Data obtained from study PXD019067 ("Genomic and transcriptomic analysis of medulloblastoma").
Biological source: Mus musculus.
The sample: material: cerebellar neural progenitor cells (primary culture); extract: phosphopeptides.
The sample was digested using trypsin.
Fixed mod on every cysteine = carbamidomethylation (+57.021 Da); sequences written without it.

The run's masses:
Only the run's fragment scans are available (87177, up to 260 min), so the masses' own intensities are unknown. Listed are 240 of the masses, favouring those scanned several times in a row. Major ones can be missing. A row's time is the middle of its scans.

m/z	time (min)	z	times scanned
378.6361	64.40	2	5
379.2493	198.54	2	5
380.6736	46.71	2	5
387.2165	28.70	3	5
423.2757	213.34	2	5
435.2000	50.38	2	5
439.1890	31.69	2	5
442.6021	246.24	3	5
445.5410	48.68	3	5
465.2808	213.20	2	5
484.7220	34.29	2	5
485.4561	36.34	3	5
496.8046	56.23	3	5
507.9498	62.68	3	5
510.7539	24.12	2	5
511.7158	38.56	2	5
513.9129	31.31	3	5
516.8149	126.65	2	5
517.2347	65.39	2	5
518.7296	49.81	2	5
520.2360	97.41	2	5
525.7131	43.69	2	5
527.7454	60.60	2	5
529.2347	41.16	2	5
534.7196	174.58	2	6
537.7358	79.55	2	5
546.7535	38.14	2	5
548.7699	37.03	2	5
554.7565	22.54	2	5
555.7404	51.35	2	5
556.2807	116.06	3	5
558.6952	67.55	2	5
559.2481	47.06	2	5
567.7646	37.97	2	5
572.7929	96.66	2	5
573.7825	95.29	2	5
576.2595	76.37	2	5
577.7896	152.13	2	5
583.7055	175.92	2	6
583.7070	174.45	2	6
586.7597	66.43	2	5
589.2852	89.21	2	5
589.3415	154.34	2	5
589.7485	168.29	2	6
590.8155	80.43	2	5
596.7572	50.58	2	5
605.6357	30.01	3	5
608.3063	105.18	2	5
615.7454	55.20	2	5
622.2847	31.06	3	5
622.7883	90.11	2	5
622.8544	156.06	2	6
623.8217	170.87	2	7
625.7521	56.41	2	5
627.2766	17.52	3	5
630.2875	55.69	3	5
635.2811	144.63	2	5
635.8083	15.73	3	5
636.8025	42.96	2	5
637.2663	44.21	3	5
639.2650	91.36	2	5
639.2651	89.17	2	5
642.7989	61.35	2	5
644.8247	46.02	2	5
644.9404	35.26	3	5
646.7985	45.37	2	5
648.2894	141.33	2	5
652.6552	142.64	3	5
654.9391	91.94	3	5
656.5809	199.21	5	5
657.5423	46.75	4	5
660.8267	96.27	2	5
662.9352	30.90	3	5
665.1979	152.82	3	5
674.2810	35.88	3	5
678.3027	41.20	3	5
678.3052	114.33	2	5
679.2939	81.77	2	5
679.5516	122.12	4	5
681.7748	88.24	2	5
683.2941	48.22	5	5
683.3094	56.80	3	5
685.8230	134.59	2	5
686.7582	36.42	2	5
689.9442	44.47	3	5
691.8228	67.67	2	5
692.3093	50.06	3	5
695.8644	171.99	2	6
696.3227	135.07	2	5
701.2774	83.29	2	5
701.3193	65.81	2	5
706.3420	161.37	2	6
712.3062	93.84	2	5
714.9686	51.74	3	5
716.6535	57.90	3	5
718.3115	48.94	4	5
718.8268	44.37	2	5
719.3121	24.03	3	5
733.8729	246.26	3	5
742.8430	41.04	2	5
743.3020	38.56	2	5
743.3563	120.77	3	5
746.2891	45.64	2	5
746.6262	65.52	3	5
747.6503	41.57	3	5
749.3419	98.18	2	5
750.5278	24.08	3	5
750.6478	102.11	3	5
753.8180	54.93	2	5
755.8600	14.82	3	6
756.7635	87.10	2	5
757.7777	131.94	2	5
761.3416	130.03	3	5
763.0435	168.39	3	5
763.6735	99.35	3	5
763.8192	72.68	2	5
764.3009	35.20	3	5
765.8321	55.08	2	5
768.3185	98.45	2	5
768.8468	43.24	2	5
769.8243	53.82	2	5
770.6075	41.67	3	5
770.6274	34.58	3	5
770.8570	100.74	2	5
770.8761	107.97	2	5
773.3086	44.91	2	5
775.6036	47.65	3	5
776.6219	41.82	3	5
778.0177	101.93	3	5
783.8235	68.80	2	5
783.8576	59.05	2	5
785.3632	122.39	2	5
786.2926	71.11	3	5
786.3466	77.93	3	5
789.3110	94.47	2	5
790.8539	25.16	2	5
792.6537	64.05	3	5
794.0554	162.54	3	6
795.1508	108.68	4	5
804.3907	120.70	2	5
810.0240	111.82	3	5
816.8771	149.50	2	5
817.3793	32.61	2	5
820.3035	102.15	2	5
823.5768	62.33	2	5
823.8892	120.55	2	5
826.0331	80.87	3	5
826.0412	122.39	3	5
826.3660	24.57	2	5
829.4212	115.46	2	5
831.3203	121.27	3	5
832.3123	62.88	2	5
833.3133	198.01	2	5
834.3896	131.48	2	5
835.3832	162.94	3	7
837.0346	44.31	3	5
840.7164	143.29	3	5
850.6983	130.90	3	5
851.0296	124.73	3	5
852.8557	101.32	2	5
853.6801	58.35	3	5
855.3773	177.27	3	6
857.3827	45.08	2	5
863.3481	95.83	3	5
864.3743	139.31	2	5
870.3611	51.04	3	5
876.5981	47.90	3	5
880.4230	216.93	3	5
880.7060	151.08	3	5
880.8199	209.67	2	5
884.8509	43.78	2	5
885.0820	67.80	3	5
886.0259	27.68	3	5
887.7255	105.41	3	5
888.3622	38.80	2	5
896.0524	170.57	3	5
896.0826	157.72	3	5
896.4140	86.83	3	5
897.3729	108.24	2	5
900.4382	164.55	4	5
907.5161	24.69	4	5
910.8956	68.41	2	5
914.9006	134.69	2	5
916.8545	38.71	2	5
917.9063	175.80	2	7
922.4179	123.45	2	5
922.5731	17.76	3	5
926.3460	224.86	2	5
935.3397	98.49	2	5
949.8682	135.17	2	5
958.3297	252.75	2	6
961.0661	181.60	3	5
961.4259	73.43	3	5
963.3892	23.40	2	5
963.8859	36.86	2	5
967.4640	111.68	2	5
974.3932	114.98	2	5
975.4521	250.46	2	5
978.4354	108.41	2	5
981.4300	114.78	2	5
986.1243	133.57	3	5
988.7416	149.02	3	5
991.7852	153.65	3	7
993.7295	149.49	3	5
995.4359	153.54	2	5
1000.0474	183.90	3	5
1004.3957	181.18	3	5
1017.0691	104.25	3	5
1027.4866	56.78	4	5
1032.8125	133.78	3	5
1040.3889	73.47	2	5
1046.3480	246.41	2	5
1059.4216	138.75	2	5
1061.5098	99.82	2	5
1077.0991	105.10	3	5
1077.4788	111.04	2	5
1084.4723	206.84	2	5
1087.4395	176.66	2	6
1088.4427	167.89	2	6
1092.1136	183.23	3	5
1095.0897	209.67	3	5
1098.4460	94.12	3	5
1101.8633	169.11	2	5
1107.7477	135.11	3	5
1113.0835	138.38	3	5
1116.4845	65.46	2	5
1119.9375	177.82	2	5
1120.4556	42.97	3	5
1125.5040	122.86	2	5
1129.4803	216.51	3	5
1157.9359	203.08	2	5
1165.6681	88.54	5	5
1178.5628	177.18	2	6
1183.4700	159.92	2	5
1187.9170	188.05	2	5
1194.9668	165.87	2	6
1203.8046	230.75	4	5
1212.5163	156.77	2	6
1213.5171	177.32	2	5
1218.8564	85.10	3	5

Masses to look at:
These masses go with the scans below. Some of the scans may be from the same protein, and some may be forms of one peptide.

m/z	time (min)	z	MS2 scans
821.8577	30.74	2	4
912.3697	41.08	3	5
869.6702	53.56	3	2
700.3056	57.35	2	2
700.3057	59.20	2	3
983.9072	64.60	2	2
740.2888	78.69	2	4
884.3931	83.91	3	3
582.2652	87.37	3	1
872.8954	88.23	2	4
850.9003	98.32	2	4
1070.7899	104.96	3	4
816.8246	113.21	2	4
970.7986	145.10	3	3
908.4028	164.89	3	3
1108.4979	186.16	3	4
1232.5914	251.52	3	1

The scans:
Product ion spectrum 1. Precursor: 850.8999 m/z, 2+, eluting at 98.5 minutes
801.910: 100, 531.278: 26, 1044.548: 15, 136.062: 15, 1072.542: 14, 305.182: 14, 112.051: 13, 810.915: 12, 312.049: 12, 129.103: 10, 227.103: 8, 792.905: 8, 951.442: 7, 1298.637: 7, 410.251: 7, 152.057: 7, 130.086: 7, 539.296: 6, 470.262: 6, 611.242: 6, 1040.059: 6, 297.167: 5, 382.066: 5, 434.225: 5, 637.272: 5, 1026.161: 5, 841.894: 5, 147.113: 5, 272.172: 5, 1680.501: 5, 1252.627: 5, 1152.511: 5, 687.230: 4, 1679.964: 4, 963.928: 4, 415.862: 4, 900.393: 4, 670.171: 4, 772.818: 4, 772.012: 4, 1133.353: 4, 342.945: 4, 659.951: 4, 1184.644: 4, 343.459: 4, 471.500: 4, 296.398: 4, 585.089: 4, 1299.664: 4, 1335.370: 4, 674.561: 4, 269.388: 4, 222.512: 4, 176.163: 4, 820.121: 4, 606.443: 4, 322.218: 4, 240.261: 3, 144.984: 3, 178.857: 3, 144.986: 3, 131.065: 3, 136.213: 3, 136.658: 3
Rank 1: RAS[Phospho]LEIGESFPEGTK
Conf.: 0.99
Protein: Unconventional myosin-IXb (Myo9b, Q9QY06)
Matched peaks:
147.11,y(1)
305.18,y(3)
434.23,y(4)
531.28,y(5)
951.44,y(9)
637.27,b(5)
129.10,y(1)-H2O
130.09,y(1)-NH3
297.17,b(3)-H3PO4
410.25,b(4)-H3PO4
539.30,b(5)-H3PO4
1072.54,b(10)-H3PO4
1152.51,b(10)-H2O
1298.64,b(12)-H3PO4
801.91,p-H3PO4 2+
841.89,p-H2O 2+
227.10,internal PE

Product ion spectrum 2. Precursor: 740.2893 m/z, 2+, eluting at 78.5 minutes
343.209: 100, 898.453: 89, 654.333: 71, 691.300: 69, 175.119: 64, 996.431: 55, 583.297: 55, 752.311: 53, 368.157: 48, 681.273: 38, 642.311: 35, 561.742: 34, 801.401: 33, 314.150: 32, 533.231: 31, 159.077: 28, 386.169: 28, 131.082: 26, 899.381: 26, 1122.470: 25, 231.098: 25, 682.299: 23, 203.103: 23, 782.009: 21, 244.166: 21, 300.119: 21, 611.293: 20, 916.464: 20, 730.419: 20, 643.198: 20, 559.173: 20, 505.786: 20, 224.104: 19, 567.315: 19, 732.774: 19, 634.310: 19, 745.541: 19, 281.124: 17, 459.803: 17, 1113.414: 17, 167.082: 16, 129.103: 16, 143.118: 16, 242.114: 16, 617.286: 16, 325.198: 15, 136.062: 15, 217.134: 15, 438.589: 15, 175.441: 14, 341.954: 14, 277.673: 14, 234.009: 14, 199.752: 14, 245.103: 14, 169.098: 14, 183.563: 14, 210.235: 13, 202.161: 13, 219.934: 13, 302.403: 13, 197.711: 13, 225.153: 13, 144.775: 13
Rank 1: TGTGS[Phospho]PFAGNS[Phospho]PAR
Conf.: 0.98
Protein: Zinc finger CCCH domain-containing protein 4 (Zc3h4, Q6ZPZ3)
Matched peaks:
175.12,y(1)
343.21,y(3)
681.27,y(6)
752.31,y(7)
899.38,y(8)
996.43,y(9)
159.08,b(2)
325.20,y(3)-H2O
583.30,y(6)-H3PO4
654.33,y(7)-H3PO4
801.40,y(8)-H3PO4
898.45,y(9)-H3PO4
533.23,y(10)-H3PO4 2+
1122.47,y(11)-H3PO4
561.74,y(11)-H3PO4 2+
242.11,b(3)-H2O
386.17,b(5)-H3PO4
131.08,a(2)
691.30,p-H3PO4 2+
169.10,internal PA

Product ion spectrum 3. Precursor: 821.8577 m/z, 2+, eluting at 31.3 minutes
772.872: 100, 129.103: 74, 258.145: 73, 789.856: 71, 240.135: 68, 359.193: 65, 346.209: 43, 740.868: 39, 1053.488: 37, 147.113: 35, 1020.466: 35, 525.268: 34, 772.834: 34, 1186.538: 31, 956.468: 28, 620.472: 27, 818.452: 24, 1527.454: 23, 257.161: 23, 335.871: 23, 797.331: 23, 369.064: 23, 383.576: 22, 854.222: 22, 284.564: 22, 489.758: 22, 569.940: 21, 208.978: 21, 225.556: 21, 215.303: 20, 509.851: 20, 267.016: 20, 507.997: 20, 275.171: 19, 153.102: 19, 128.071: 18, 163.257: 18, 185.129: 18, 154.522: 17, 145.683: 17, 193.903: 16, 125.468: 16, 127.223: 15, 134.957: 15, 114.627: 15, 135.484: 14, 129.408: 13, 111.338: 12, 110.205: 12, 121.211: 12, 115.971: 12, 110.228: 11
Rank 1: KETPS[Phospho]PEM[Oxidation]ETAAQK
Conf.: 0.90
Protein: Unconventional myosin-IXb (Myo9b, Q9QY06)
Matched peaks:
147.11,y(1)
275.17,y(2)
346.21,y(3)
1020.47,y(9)
258.15,b(2)
359.19,b(3)
129.10,y(1)-H2O
257.16,y(2)-H2O
956.47,y(9)-CH4SO
1186.54,y(11)-H3PO4
240.14,b(2)-H2O
525.27,b(5)-H3PO4
772.87,p-H3PO4 2+
789.86,p-CH4SO 2+

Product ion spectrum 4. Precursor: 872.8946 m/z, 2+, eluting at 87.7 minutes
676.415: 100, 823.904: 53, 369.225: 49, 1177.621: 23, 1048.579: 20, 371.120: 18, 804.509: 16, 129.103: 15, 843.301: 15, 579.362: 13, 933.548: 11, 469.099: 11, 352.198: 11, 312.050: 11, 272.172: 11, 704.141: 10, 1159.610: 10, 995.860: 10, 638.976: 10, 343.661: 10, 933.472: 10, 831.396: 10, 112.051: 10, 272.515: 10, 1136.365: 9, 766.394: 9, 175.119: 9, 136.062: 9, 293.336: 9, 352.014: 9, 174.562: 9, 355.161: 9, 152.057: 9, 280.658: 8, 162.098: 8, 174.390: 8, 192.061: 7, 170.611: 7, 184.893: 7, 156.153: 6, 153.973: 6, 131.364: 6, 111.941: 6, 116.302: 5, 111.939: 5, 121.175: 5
Rank 1: DAS[Phospho]DVEDEKPPLPPR
Conf.: 0.99
Protein: Phosphatidylinositol 3,4,5-trisphosphate 5-phosphatase 2 (Inppl1, Q6P549)
Matched peaks:
175.12,y(1)
272.17,y(2)
369.23,y(3)
579.36,y(5)
676.42,y(6)
804.51,y(7)
933.55,y(8)
1048.58,y(9)
1177.62,y(10)
469.10,b(4)
352.20,y(3)-NH3
1159.61,y(10)-H2O
766.39,y(14)-H3PO4 2+
371.12,b(4)-H3PO4
843.30,b(8)-H3PO4
823.90,p-H3PO4 2+

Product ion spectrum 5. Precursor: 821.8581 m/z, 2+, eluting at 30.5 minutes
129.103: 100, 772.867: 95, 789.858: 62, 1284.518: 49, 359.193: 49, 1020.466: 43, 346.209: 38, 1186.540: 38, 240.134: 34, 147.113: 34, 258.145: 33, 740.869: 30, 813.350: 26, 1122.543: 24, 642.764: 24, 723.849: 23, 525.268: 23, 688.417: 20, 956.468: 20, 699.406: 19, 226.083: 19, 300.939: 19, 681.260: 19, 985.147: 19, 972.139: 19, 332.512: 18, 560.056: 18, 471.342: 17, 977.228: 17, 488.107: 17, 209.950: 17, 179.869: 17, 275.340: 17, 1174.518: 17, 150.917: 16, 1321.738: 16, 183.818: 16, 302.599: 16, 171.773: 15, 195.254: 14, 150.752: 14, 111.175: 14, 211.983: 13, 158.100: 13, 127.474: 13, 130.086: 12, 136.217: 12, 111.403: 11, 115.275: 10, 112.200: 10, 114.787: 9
The same precursor as scan 3. Shared peaks include that scan's b(2), b(3), y(1), y(3) and y(9).
Rank 1: KETPS[Phospho]PEM[Oxidation]ETAAQK
Conf.: 0.90
Protein: Unconventional myosin-IXb (Myo9b, Q9QY06)
Matched peaks:
147.11,y(1)
346.21,y(3)
1020.47,y(9)
1284.52,y(11)
642.76,y(11) 2+
258.15,b(2)
359.19,b(3)
129.10,y(1)-H2O
130.09,y(1)-NH3
956.47,y(9)-CH4SO
1186.54,y(11)-H3PO4
240.13,b(2)-H2O
525.27,b(5)-H3PO4
772.87,p-H3PO4 2+
789.86,p-CH4SO 2+
813.35,p-NH3 2+

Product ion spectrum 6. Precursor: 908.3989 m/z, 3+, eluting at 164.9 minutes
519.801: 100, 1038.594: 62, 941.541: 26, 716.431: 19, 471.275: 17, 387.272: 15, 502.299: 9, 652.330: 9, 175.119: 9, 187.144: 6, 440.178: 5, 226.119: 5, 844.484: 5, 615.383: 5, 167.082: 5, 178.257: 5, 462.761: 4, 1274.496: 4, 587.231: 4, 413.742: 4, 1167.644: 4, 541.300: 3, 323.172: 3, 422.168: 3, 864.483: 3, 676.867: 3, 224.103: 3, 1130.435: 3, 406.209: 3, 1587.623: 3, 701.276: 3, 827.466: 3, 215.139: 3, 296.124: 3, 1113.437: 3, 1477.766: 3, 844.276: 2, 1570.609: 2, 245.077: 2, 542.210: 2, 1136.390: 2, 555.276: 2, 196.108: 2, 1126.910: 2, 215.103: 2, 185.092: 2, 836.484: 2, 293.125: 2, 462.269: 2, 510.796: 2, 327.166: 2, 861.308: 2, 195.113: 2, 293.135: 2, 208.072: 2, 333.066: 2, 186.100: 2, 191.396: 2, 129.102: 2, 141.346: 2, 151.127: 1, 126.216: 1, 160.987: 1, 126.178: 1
Rank 1: VDENENCSSLGS[Phospho]PSEPPQTLDLVR
Conf.: 0.75
Also possible: VDENENCSSLGSPS[Phospho]EPPQTLDLVR (0.10); VDENENCSS[Phospho]LGSPSEPPQTLDLVR (0.05); VDENENCS[Phospho]SLGSPSEPPQTLDLVR (0.05)
The fragments leave the site open.
Protein: Regulation of nuclear pre-mRNA domain-containing protein 1A (Rprd1a, Q8VDS4)
Matched peaks (best match):
175.12,y(1)
387.27,y(3)
502.30,y(4)
615.38,y(5)
716.43,y(6)
844.48,y(7)
941.54,y(8)
471.28,y(8) 2+
1038.59,y(9)
519.80,y(9) 2+
1167.64,y(10)
215.10,b(2)
587.23,b(5)
701.28,b(6)
861.31,b(7)
827.47,y(7)-NH3
413.74,y(7)-H2O 2+
462.27,y(8)-H2O 2+
462.76,y(8)-NH3 2+
510.80,y(9)-H2O 2+
1477.77,y(14)-H3PO4
440.18,b(4)-H2O
844.28,b(7)-NH3
1130.44,b(10)-H2O
1274.50,b(12)-H3PO4
1587.62,b(15)-H3PO4
167.08,internal PS-H2O
185.09,internal PS
187.14,internal TL-CO
195.11,internal PP
215.14,internal TL
226.12,internal PQ
245.08,internal DE
323.17,internal PPQ
327.17,internal PQT
555.28,internal PQTLD
652.33,internal PPQTLD

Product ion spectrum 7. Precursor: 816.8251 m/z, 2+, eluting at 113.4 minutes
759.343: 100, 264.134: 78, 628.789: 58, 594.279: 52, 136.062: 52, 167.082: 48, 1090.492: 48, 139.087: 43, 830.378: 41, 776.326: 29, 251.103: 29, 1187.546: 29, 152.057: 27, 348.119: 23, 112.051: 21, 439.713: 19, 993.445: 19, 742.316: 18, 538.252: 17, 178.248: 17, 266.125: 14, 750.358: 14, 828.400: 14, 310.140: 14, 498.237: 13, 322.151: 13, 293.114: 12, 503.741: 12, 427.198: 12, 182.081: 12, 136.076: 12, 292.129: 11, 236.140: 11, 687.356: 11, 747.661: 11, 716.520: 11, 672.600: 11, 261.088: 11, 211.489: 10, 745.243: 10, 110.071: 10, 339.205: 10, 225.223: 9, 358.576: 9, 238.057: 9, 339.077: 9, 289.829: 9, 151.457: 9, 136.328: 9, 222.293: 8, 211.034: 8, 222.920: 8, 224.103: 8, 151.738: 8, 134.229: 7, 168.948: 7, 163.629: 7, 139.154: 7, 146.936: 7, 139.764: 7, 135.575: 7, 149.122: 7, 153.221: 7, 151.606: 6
Rank 1: DYS[Phospho]PPYAPSHQQY
Conf.: 0.99
Protein: Zinc finger CCCH domain-containing protein 4 (Zc3h4, Q6ZPZ3)
Matched peaks:
182.08,y(1)
310.14,y(2)
759.34,y(6)
830.38,y(7)
993.45,y(8)
1090.49,y(9)
1187.55,y(10)
594.28,y(10) 2+
292.13,y(2)-H2O
293.11,y(2)-NH3
742.32,y(6)-NH3
628.79,y(11)-H3PO4 2+
261.09,b(2)-H2O
348.12,b(3)-H3PO4
776.33,b(7)-H3PO4
251.10,a(2)
266.13,internal HQ
322.15,internal PSH
110.07,immonium H
136.08,immonium Y

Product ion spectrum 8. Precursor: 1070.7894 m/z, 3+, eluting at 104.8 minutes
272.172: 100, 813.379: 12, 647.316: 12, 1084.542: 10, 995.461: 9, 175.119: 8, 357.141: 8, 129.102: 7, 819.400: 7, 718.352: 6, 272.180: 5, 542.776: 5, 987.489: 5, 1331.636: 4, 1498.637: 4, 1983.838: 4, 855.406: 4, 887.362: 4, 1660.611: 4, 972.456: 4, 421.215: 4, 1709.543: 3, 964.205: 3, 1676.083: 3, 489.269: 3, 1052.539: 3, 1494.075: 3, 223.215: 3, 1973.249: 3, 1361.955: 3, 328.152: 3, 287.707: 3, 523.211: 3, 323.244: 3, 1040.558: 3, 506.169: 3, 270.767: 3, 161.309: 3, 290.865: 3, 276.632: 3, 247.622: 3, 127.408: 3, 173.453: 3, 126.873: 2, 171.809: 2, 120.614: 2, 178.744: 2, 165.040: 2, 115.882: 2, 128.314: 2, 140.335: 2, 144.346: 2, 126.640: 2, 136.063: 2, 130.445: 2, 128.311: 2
Rank 1: AAKPCPTEAS[Phospho]PPAAS[Phospho]PSGDSSPPATAPYDPR
Conf.: 0.55
Also possible: AAKPCPTEAS[Phospho]PPAASPSGDSS[Phospho]PPATAPYDPR (0.20); AAKPCPTEAS[Phospho]PPAASPSGDS[Phospho]SPPATAPYDPR (0.05)
The fragments leave the site open.
Protein: Zinc finger CCCH domain-containing protein 4 (Zc3h4, Q6ZPZ3)
Matched peaks (best match):
175.12,y(1)
272.17,y(2)
647.32,y(5)
718.35,y(6)
819.40,y(7)
987.49,y(9)
1084.54,y(10)
542.78,y(10) 2+
855.41,b(8)
995.46,b(10)-H3PO4
1331.64,b(14)-H3PO4
1498.64,b(15)-H3PO4
328.15,internal PTE
357.14,internal PSGD

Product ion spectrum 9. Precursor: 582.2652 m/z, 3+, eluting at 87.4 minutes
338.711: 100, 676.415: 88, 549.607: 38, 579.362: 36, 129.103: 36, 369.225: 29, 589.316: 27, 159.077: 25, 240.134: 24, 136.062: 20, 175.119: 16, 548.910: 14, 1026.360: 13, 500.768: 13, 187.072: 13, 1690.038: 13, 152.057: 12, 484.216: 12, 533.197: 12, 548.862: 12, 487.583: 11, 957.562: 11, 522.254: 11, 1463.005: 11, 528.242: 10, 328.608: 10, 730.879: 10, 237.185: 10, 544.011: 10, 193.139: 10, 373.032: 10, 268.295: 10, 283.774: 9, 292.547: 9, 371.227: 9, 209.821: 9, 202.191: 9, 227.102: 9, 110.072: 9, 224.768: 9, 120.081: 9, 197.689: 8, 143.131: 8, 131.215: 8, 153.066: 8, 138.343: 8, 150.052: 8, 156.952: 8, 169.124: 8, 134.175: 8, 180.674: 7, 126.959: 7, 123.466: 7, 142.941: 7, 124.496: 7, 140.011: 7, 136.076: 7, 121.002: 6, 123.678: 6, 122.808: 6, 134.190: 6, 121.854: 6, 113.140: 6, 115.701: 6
The same neutral mass as scan 4, in a different charge state and at about the same time. Recurring here: scan 4's y(1), y(3), y(5) and y(6).
Rank 1: DAS[Phospho]DVEDEKPPLPPR
Conf.: 0.90
Protein: Phosphatidylinositol 3,4,5-trisphosphate 5-phosphatase 2 (Inppl1, Q6P549)
Matched peaks:
175.12,y(1)
369.23,y(3)
579.36,y(5)
676.42,y(6)
338.71,y(6) 2+
589.32,y(10) 2+
187.07,b(2)
730.88,y(13)-H3PO4 2+
159.08,a(2)
549.61,p-H3PO4 3+

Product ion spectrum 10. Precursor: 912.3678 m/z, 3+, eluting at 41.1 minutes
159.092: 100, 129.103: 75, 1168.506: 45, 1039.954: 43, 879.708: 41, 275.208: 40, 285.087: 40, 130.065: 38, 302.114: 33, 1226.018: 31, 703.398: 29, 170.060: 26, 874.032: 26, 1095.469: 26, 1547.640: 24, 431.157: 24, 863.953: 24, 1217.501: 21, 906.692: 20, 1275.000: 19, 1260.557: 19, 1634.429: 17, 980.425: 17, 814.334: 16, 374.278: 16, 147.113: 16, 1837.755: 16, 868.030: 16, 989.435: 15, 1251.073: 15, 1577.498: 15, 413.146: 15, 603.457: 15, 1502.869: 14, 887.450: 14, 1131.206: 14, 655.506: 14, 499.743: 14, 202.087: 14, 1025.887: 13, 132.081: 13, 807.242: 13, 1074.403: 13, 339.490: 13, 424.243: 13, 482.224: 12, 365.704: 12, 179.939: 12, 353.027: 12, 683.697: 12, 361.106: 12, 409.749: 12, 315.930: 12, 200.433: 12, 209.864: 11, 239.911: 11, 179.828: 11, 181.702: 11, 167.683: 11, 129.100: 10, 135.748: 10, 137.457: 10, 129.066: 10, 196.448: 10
Rank 1: WDEQTSNTKGDDDEES[Phospho]DEEAVKK
Conf.: 0.99
Protein: U4/U6 small nuclear ribonucleoprotein Prp3 (Prpf3, Q922U1)
Matched peaks:
147.11,y(1)
275.21,y(2)
374.28,y(3)
703.40,y(6)
1217.50,y(21) 2+
1275.00,y(22) 2+
302.11,b(2)
431.16,b(3)
129.10,y(1)-H2O
887.45,y(8)-H3PO4
1260.56,y(11)-H3PO4
1547.64,y(14)-H3PO4
989.44,y(18)-H3PO4 2+
1039.95,y(19)-H3PO4 2+
1168.51,y(21)-H3PO4 2+
1226.02,y(22)-H3PO4 2+
413.15,b(3)-H2O
879.71,p-H3PO4 3+
906.69,p-NH3 3+
159.09,immonium W

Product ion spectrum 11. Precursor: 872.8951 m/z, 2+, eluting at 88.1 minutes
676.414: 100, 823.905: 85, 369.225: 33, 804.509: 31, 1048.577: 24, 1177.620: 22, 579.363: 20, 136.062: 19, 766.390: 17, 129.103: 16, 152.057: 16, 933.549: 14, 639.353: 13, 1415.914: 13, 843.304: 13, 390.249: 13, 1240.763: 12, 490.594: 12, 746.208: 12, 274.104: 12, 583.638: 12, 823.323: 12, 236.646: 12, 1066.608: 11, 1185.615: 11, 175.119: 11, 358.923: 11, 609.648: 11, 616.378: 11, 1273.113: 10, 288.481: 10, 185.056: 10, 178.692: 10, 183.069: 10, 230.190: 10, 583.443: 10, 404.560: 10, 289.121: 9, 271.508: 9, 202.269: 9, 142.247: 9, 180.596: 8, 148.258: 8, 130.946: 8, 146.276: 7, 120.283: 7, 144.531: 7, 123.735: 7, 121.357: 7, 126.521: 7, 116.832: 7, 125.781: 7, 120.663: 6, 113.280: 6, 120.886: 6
Same precursor as scan 4 and at about the same time. Shared peaks include that scan's y(1), y(3), y(5), y(6), y(7), y(8), y(9) and y(10).
Rank 1: DAS[Phospho]DVEDEKPPLPPR
Conf.: 0.99
Protein: Phosphatidylinositol 3,4,5-trisphosphate 5-phosphatase 2 (Inppl1, Q6P549)
Matched peaks:
175.12,y(1)
369.23,y(3)
579.36,y(5)
676.41,y(6)
804.51,y(7)
933.55,y(8)
1048.58,y(9)
1177.62,y(10)
766.39,y(14)-H3PO4 2+
843.30,b(8)-H3PO4
823.91,p-H3PO4 2+

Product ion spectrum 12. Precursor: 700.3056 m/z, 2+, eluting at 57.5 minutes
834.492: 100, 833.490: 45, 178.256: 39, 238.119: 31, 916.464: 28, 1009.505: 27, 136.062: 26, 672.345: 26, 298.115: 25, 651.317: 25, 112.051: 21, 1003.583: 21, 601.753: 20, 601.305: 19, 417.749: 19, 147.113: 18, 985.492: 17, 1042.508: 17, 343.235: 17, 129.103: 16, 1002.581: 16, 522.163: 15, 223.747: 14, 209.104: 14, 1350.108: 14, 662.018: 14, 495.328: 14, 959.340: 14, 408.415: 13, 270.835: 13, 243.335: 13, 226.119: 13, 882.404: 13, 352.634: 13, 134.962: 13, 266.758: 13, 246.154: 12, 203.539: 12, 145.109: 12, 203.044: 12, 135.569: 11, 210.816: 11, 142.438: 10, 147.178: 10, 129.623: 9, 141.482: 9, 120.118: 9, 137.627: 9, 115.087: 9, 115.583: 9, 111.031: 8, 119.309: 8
Compared with scan 2, the neutral mass is about 79.97 Da lighter. Moved by the same mass: scan 2's y(6) to 601.31, y(7) to 672.35, y(9) to 916.46.
Rank 1: TGTGS[Phospho]PFAGNSPAR
Conf.: 0.90
Protein: Zinc finger CCCH domain-containing protein 4 (Zc3h4, Q6ZPZ3)
Matched peaks:
246.15,y(2)
601.31,y(6)
672.35,y(7)
916.46,y(9)
985.49,y(10)-H3PO4
1042.51,y(11)-H3PO4
651.32,p-H3PO4 2+

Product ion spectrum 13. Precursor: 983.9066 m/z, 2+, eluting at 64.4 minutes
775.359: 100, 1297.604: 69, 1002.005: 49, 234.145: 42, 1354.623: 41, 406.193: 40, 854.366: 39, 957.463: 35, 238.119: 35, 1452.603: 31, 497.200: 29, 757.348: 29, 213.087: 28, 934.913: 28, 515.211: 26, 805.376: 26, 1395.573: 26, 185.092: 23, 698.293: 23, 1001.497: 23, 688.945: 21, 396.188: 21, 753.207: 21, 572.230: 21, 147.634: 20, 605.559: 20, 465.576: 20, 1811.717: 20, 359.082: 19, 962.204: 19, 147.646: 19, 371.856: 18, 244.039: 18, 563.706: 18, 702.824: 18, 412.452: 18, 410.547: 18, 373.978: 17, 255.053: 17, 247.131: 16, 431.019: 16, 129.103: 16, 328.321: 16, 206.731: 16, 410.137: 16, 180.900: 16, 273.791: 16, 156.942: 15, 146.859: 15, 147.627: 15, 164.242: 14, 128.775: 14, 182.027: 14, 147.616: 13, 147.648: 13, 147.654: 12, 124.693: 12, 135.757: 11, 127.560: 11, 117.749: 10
Rank 1: SGDPSAGPDAGLS[Phospho]PGSQGDSK
Conf.: 0.90
Protein: Unconventional myosin-IXb (Myo9b, Q9QY06)
Matched peaks:
234.15,y(2)
406.19,y(4)
775.36,y(8)
1395.57,y(14)
698.29,y(14) 2+
1452.60,y(15)
854.37,y(18) 2+
515.21,b(6)
572.23,b(7)
129.10,y(1)-H2O
757.35,y(8)-H2O
957.46,y(10)-H3PO4
1297.60,y(14)-H3PO4
1354.62,y(15)-H3PO4
805.38,y(18)-H3PO4 2+
497.20,b(6)-H2O
934.91,p-H3PO4 2+
185.09,internal PS
213.09,internal DP

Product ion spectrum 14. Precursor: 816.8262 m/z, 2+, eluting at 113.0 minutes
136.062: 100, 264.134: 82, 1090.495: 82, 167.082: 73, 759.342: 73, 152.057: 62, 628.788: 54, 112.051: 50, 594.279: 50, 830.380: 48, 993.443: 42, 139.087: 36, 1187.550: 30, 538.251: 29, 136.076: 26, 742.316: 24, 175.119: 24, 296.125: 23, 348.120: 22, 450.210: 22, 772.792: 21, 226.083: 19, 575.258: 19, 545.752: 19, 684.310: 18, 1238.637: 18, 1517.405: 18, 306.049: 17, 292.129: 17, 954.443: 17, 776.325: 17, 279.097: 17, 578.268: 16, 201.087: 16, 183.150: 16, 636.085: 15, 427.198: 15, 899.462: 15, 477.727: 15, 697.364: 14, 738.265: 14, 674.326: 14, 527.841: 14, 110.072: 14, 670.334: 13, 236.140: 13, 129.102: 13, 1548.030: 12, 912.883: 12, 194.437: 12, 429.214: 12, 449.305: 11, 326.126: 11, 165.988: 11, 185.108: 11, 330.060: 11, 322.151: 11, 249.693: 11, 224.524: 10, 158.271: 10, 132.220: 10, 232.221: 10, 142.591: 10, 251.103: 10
Same precursor as scan 7 and at about the same time. Recurring here: scan 7's y(6), y(7), y(8), y(9), y(10) and y(10) 2+.
Rank 1: DYS[Phospho]PPYAPSHQQY
Conf.: 0.99
Protein: Zinc finger CCCH domain-containing protein 4 (Zc3h4, Q6ZPZ3)
Matched peaks:
575.26,y(4)
759.34,y(6)
830.38,y(7)
993.44,y(8)
1090.50,y(9)
545.75,y(9) 2+
1187.55,y(10)
594.28,y(10) 2+
279.10,b(2)
292.13,y(2)-H2O
742.32,y(6)-NH3
628.79,y(11)-H3PO4 2+
348.12,b(3)-H3PO4
776.33,b(7)-H3PO4
251.10,a(2)
322.15,internal PSH
429.21,internal PPYA
450.21,internal PSHQ
578.27,internal PSHQQ
110.07,immonium H
136.08,immonium Y

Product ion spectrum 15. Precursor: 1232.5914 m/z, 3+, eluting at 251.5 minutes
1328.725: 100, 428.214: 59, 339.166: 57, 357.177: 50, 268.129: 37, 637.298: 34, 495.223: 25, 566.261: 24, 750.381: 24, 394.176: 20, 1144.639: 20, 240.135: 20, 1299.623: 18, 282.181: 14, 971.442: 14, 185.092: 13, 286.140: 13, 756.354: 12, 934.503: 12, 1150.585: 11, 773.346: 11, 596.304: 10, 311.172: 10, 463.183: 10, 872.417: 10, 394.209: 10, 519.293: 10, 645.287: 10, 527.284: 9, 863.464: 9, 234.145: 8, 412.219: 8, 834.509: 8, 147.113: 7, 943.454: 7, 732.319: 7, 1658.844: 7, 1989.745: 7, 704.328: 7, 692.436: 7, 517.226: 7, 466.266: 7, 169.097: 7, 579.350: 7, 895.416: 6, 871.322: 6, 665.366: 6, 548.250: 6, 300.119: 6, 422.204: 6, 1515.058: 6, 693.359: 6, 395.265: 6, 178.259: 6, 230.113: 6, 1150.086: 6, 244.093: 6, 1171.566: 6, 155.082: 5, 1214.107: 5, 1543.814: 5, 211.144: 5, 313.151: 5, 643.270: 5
Rank 1: [Acetyl]-AATAAVS[Phospho]PSDYLQPAAATTQDSQPSPLALLAATCSK
Conf.: 0.90
Also possible: [Acetyl]-AATAAVSPS[Phospho]DYLQPAAATTQDSQPSPLALLAATCSK (0.05)
The fragments leave the site open.
Protein: Transcription factor Sp2 (Sp2, Q9D2H6)
Matched peaks (best match):
147.11,y(1)
234.15,y(2)
394.18,y(3)
495.22,y(4)
566.26,y(5)
637.30,y(6)
750.38,y(7)
863.46,y(8)
934.50,y(9)
1144.64,y(11)
1328.73,y(13)
1543.81,y(15)
1658.84,y(16)
1150.09,y(23) 2+
1214.11,y(24) 2+
185.09,b(2)
286.14,b(3)
357.18,b(4)
428.21,b(5)
527.28,b(6)
548.25,y(5)-H2O
268.13,b(3)-H2O
339.17,b(4)-H2O
596.30,b(7)-H3PO4
693.36,b(8)-H3PO4
895.42,b(10)-H3PO4
1171.57,b(12)-H3PO4
1299.62,b(13)-H3PO4
169.10,internal PA
211.14,internal PL
230.11,internal TQ
240.14,internal PAA
244.09,internal QD
282.18,internal PLA
300.12,internal PSD
311.17,internal PAAA
313.15,internal SQP
395.27,internal PLAL
412.22,internal PAAAT
463.18,internal PSDY
466.27,internal PSPLA
579.35,internal PSPLAL
704.33,internal PSDYLQ
1150.59,y(23) 2+ isotope

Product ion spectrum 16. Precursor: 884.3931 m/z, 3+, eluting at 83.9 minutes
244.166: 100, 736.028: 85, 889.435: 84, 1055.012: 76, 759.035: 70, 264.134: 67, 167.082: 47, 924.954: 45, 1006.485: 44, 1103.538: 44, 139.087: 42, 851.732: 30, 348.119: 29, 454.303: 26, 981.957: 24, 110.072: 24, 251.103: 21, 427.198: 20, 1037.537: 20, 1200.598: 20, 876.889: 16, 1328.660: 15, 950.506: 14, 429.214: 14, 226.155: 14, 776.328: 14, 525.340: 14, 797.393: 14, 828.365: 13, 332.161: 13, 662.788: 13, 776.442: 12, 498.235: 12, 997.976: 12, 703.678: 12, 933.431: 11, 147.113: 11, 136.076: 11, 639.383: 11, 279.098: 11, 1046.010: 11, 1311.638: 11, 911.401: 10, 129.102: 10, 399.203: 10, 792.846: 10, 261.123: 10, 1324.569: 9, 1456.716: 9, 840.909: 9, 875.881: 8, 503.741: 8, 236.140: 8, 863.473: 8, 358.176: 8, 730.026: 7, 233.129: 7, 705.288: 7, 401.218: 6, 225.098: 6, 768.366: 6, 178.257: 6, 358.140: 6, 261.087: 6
Relative to scan 14, the neutral mass is about 1018.52 Da heavier. Shared peaks include that scan's b(2). Shifted by that mass, divided by the ion's charge: scan 14's y(9) 2+ to 1055.01 (y(19) 2+ here), y(10) 2+ to 1103.54 (y(20) 2+ here).
Rank 1: DYS[Phospho]PPYAPSHQQYSSSHNAPLPK
Conf.: 0.99
Protein: Zinc finger CCCH domain-containing protein 4 (Zc3h4, Q6ZPZ3)
Matched peaks:
147.11,y(1)
244.17,y(2)
454.30,y(4)
525.34,y(5)
639.38,y(6)
776.44,y(7)
863.47,y(8)
950.51,y(9)
1037.54,y(10)
1200.60,y(11)
1328.66,y(12)
1456.72,y(13)
797.39,y(14) 2+
840.91,y(15) 2+
889.44,y(16) 2+
924.95,y(17) 2+
1006.49,y(18) 2+
1055.01,y(19) 2+
1103.54,y(20) 2+
736.03,y(20) 3+
279.10,b(2)
129.10,y(1)-H2O
226.16,y(2)-H2O
1311.64,y(12)-NH3
997.98,y(18)-NH3 2+
1046.01,y(19)-H2O 2+
261.09,b(2)-H2O
348.12,b(3)-H3PO4
705.29,b(6)-H3PO4
776.33,b(7)-H3PO4
251.10,a(2)
851.73,p-H3PO4 3+
225.10,internal SH
233.13,internal PY-CO
261.12,internal PY
332.16,internal PYA
358.18,internal PPY
429.21,internal PPYA
110.07,immonium H
136.08,immonium Y

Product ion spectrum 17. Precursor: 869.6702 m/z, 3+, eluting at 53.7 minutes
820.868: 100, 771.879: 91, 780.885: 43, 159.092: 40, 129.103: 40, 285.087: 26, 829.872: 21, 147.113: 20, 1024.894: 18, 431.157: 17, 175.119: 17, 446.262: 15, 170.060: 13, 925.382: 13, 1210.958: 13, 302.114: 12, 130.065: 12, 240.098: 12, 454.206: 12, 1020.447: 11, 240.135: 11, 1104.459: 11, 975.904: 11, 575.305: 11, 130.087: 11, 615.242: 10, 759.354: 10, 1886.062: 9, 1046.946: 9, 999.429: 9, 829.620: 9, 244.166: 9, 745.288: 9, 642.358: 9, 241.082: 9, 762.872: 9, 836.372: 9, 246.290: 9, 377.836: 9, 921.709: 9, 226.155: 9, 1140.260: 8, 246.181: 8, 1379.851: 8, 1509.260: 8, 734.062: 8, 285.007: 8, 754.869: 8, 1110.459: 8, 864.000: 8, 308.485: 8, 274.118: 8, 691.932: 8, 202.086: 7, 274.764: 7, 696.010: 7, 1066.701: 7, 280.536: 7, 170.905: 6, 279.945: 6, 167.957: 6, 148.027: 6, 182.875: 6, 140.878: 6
Against scan 10, this peptide measures about 128.09 Da lighter. Shared peaks include scan 10's b(2), b(3) and y(1). Shifted by that mass, divided by the ion's charge: scan 10's y(3) to 246.18 (y(2) here), y(6) to 575.31 (y(5) here), y(22) 2+ to 1210.96 (y(21) 2+ here).
Rank 1: WDEQTSNTKGDDDEES[Phospho]DEEAVK
Conf.: 0.80
Protein: U4/U6 small nuclear ribonucleoprotein Prp3 (Prpf3, Q922U1), if the peptide is right
Matched peaks:
147.11,y(1)
246.18,y(2)
446.26,y(4)
575.31,y(5)
1024.89,y(18) 2+
1210.96,y(21) 2+
302.11,b(2)
431.16,b(3)
129.10,y(1)-H2O
130.09,y(1)-NH3
759.35,y(7)-H3PO4
925.38,y(17)-H3PO4 2+
975.90,y(18)-H3PO4 2+
1104.46,y(20)-H3PO4 2+
274.12,a(2)
864.00,p-NH3 3+
159.09,immonium W

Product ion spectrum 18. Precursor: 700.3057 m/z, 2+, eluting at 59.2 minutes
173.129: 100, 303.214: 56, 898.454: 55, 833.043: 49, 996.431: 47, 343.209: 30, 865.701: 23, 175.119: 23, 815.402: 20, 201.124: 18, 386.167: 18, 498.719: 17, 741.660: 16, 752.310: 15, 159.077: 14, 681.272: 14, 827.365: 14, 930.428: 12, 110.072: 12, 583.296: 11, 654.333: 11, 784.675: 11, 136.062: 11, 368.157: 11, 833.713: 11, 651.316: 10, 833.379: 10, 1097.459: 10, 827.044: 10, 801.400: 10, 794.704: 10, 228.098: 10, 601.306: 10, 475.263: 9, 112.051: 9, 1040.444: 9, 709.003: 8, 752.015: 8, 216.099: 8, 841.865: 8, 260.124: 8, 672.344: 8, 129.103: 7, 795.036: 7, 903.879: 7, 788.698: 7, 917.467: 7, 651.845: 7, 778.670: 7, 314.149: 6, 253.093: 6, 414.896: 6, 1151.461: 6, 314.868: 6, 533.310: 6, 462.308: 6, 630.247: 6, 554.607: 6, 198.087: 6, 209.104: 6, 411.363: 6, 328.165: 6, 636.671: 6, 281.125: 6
Against scan 2, this peptide measures about 79.97 Da lighter. Shared peaks include that scan's b(2), y(1), y(3), y(6), y(7) and y(9).
Rank 1: TGTGSPFAGNS[Phospho]PAR
Conf.: 0.99
Protein: Zinc finger CCCH domain-containing protein 4 (Zc3h4, Q6ZPZ3)
Matched peaks:
175.12,y(1)
343.21,y(3)
681.27,y(6)
752.31,y(7)
996.43,y(9)
498.72,y(9) 2+
159.08,b(2)
260.12,b(3)
583.30,y(6)-H3PO4
654.33,y(7)-H3PO4
801.40,y(8)-H3PO4
898.45,y(9)-H3PO4
386.17,b(5)-H2O
651.32,p-H3PO4 2+
198.09,internal GTG-H2O
216.10,internal GTG

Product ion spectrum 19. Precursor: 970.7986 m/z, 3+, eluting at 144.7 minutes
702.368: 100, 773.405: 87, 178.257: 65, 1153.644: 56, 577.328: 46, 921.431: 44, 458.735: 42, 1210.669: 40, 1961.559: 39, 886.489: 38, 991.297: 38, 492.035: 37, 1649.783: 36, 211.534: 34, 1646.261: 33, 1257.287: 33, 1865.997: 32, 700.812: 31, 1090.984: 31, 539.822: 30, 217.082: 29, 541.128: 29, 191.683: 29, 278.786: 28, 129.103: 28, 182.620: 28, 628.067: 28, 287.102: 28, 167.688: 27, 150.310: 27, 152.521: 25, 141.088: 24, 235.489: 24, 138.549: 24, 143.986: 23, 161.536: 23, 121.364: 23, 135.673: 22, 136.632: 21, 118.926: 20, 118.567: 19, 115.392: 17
Rank 1: SEEETS[Phospho]PLVTHQNPAGPVAIAPELESK
Conf.: 0.45
Also possible: SEEET[Phospho]SPLVTHQNPAGPVAIAPELESK (0.10)
The fragments leave the site open.
Protein: Neutral amino acid transporter A (Slc1a4, O35874), if the peptide is right
Matched peaks (best match):
702.37,y(6)
773.41,y(7)
886.49,y(8)
1153.64,y(11)
577.33,y(11) 2+
1210.67,y(12)
217.08,b(2)
129.10,y(1)-H2O

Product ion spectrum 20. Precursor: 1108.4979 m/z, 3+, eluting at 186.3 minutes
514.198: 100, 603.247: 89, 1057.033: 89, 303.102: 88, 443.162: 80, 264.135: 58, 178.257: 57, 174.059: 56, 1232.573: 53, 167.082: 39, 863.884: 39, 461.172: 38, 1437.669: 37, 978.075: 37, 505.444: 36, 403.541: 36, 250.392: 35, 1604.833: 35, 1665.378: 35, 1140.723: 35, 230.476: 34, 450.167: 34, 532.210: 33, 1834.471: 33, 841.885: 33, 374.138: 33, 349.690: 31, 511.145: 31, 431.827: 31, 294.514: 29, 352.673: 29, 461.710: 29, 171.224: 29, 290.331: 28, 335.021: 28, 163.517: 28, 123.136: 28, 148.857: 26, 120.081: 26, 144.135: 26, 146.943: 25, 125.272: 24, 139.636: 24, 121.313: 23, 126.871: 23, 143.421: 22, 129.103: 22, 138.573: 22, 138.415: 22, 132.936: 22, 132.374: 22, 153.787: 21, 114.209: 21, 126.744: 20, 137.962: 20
Rank 1: [Acetyl]-MEASAAEQPSS[Phospho]PPPPLGDHCIHDGDFVVLK
Conf.: 0.75
Also possible: [Acetyl]-MEASAAEQPS[Phospho]SPPPPLGDHCIHDGDFVVLK (0.10)
The fragments leave the site open.
Protein: tRNA (adenine(58)-N(1))-methyltransferase non-catalytic subunit TRM6 (Trmt6, Q8CE96)
Matched peaks (best match):
1057.03,y(19) 2+
1232.57,y(22) 2+
174.06,b(1)
303.10,b(2)
374.14,b(3)
461.17,b(4)
532.21,b(5)
603.25,b(6)
129.10,y(1)-H2O
443.16,b(4)-H2O
514.20,b(5)-H2O
120.08,immonium F

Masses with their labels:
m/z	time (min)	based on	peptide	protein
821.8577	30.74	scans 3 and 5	KETPS[Phospho]PEM[Oxidation]ETAAQK	Myo9b
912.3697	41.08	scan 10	WDEQTSNTKGDDDEES[Phospho]DEEAVKK	Prpf3
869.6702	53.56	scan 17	WDEQTSNTKGDDDEES[Phospho]DEEAVK (uncertain)	Prpf3, if the peptide is right
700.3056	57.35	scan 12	TGTGS[Phospho]PFAGNSPAR	Zc3h4
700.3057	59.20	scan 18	TGTGSPFAGNS[Phospho]PAR	Zc3h4
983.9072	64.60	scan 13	SGDPSAGPDAGLS[Phospho]PGSQGDSK	Myo9b
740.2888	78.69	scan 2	TGTGS[Phospho]PFAGNS[Phospho]PAR	Zc3h4
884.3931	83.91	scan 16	DYS[Phospho]PPYAPSHQQYSSSHNAPLPK	Zc3h4
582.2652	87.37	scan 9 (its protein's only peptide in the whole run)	DAS[Phospho]DVEDEKPPLPPR	Inppl1 (rests on one peptide)
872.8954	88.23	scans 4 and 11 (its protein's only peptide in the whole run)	DAS[Phospho]DVEDEKPPLPPR	Inppl1 (rests on one peptide)
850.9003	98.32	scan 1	RAS[Phospho]LEIGESFPEGTK	Myo9b
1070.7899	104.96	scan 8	AAKPCPTEAS[Phospho]PPAAS[Phospho]PSGDSSPPATAPYDPR (site uncertain)	Zc3h4
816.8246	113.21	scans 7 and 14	DYS[Phospho]PPYAPSHQQY	Zc3h4
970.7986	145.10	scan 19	SEEETS[Phospho]PLVTHQNPAGPVAIAPELESK (only a guess)	Slc1a4, if the peptide is right
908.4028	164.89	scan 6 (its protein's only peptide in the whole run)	VDENENCSSLGS[Phospho]PSEPPQTLDLVR (site uncertain)	Rprd1a (rests on one peptide)
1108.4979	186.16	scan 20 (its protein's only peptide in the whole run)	[Acetyl]-MEASAAEQPSS[Phospho]PPPPLGDHCIHDGDFVVLK (site uncertain)	Trmt6 (rests on one peptide)
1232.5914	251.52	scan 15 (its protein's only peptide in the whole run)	[Acetyl]-AATAAVS[Phospho]PSDYLQPAAATTQDSQPSPLALLAATCSK (site uncertain)	Sp2 (rests on one peptide)

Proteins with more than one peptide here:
- Scans 1, 3, 5 and 13: 3 peptides of Unconventional myosin-IXb (Myo9b, Q9QY06). These scans cover residues 1109-1122, 1173-1187 and 1359-1379 of its 2114 residues.
- Scans 2, 7, 8, 12, 14, 16 and 18: 4 peptides of Zinc finger CCCH domain-containing protein 4 (Zc3h4, Q6ZPZ3). These scans cover residues 157-179, 1095-1125 and 1266-1279 of its 1304 residues.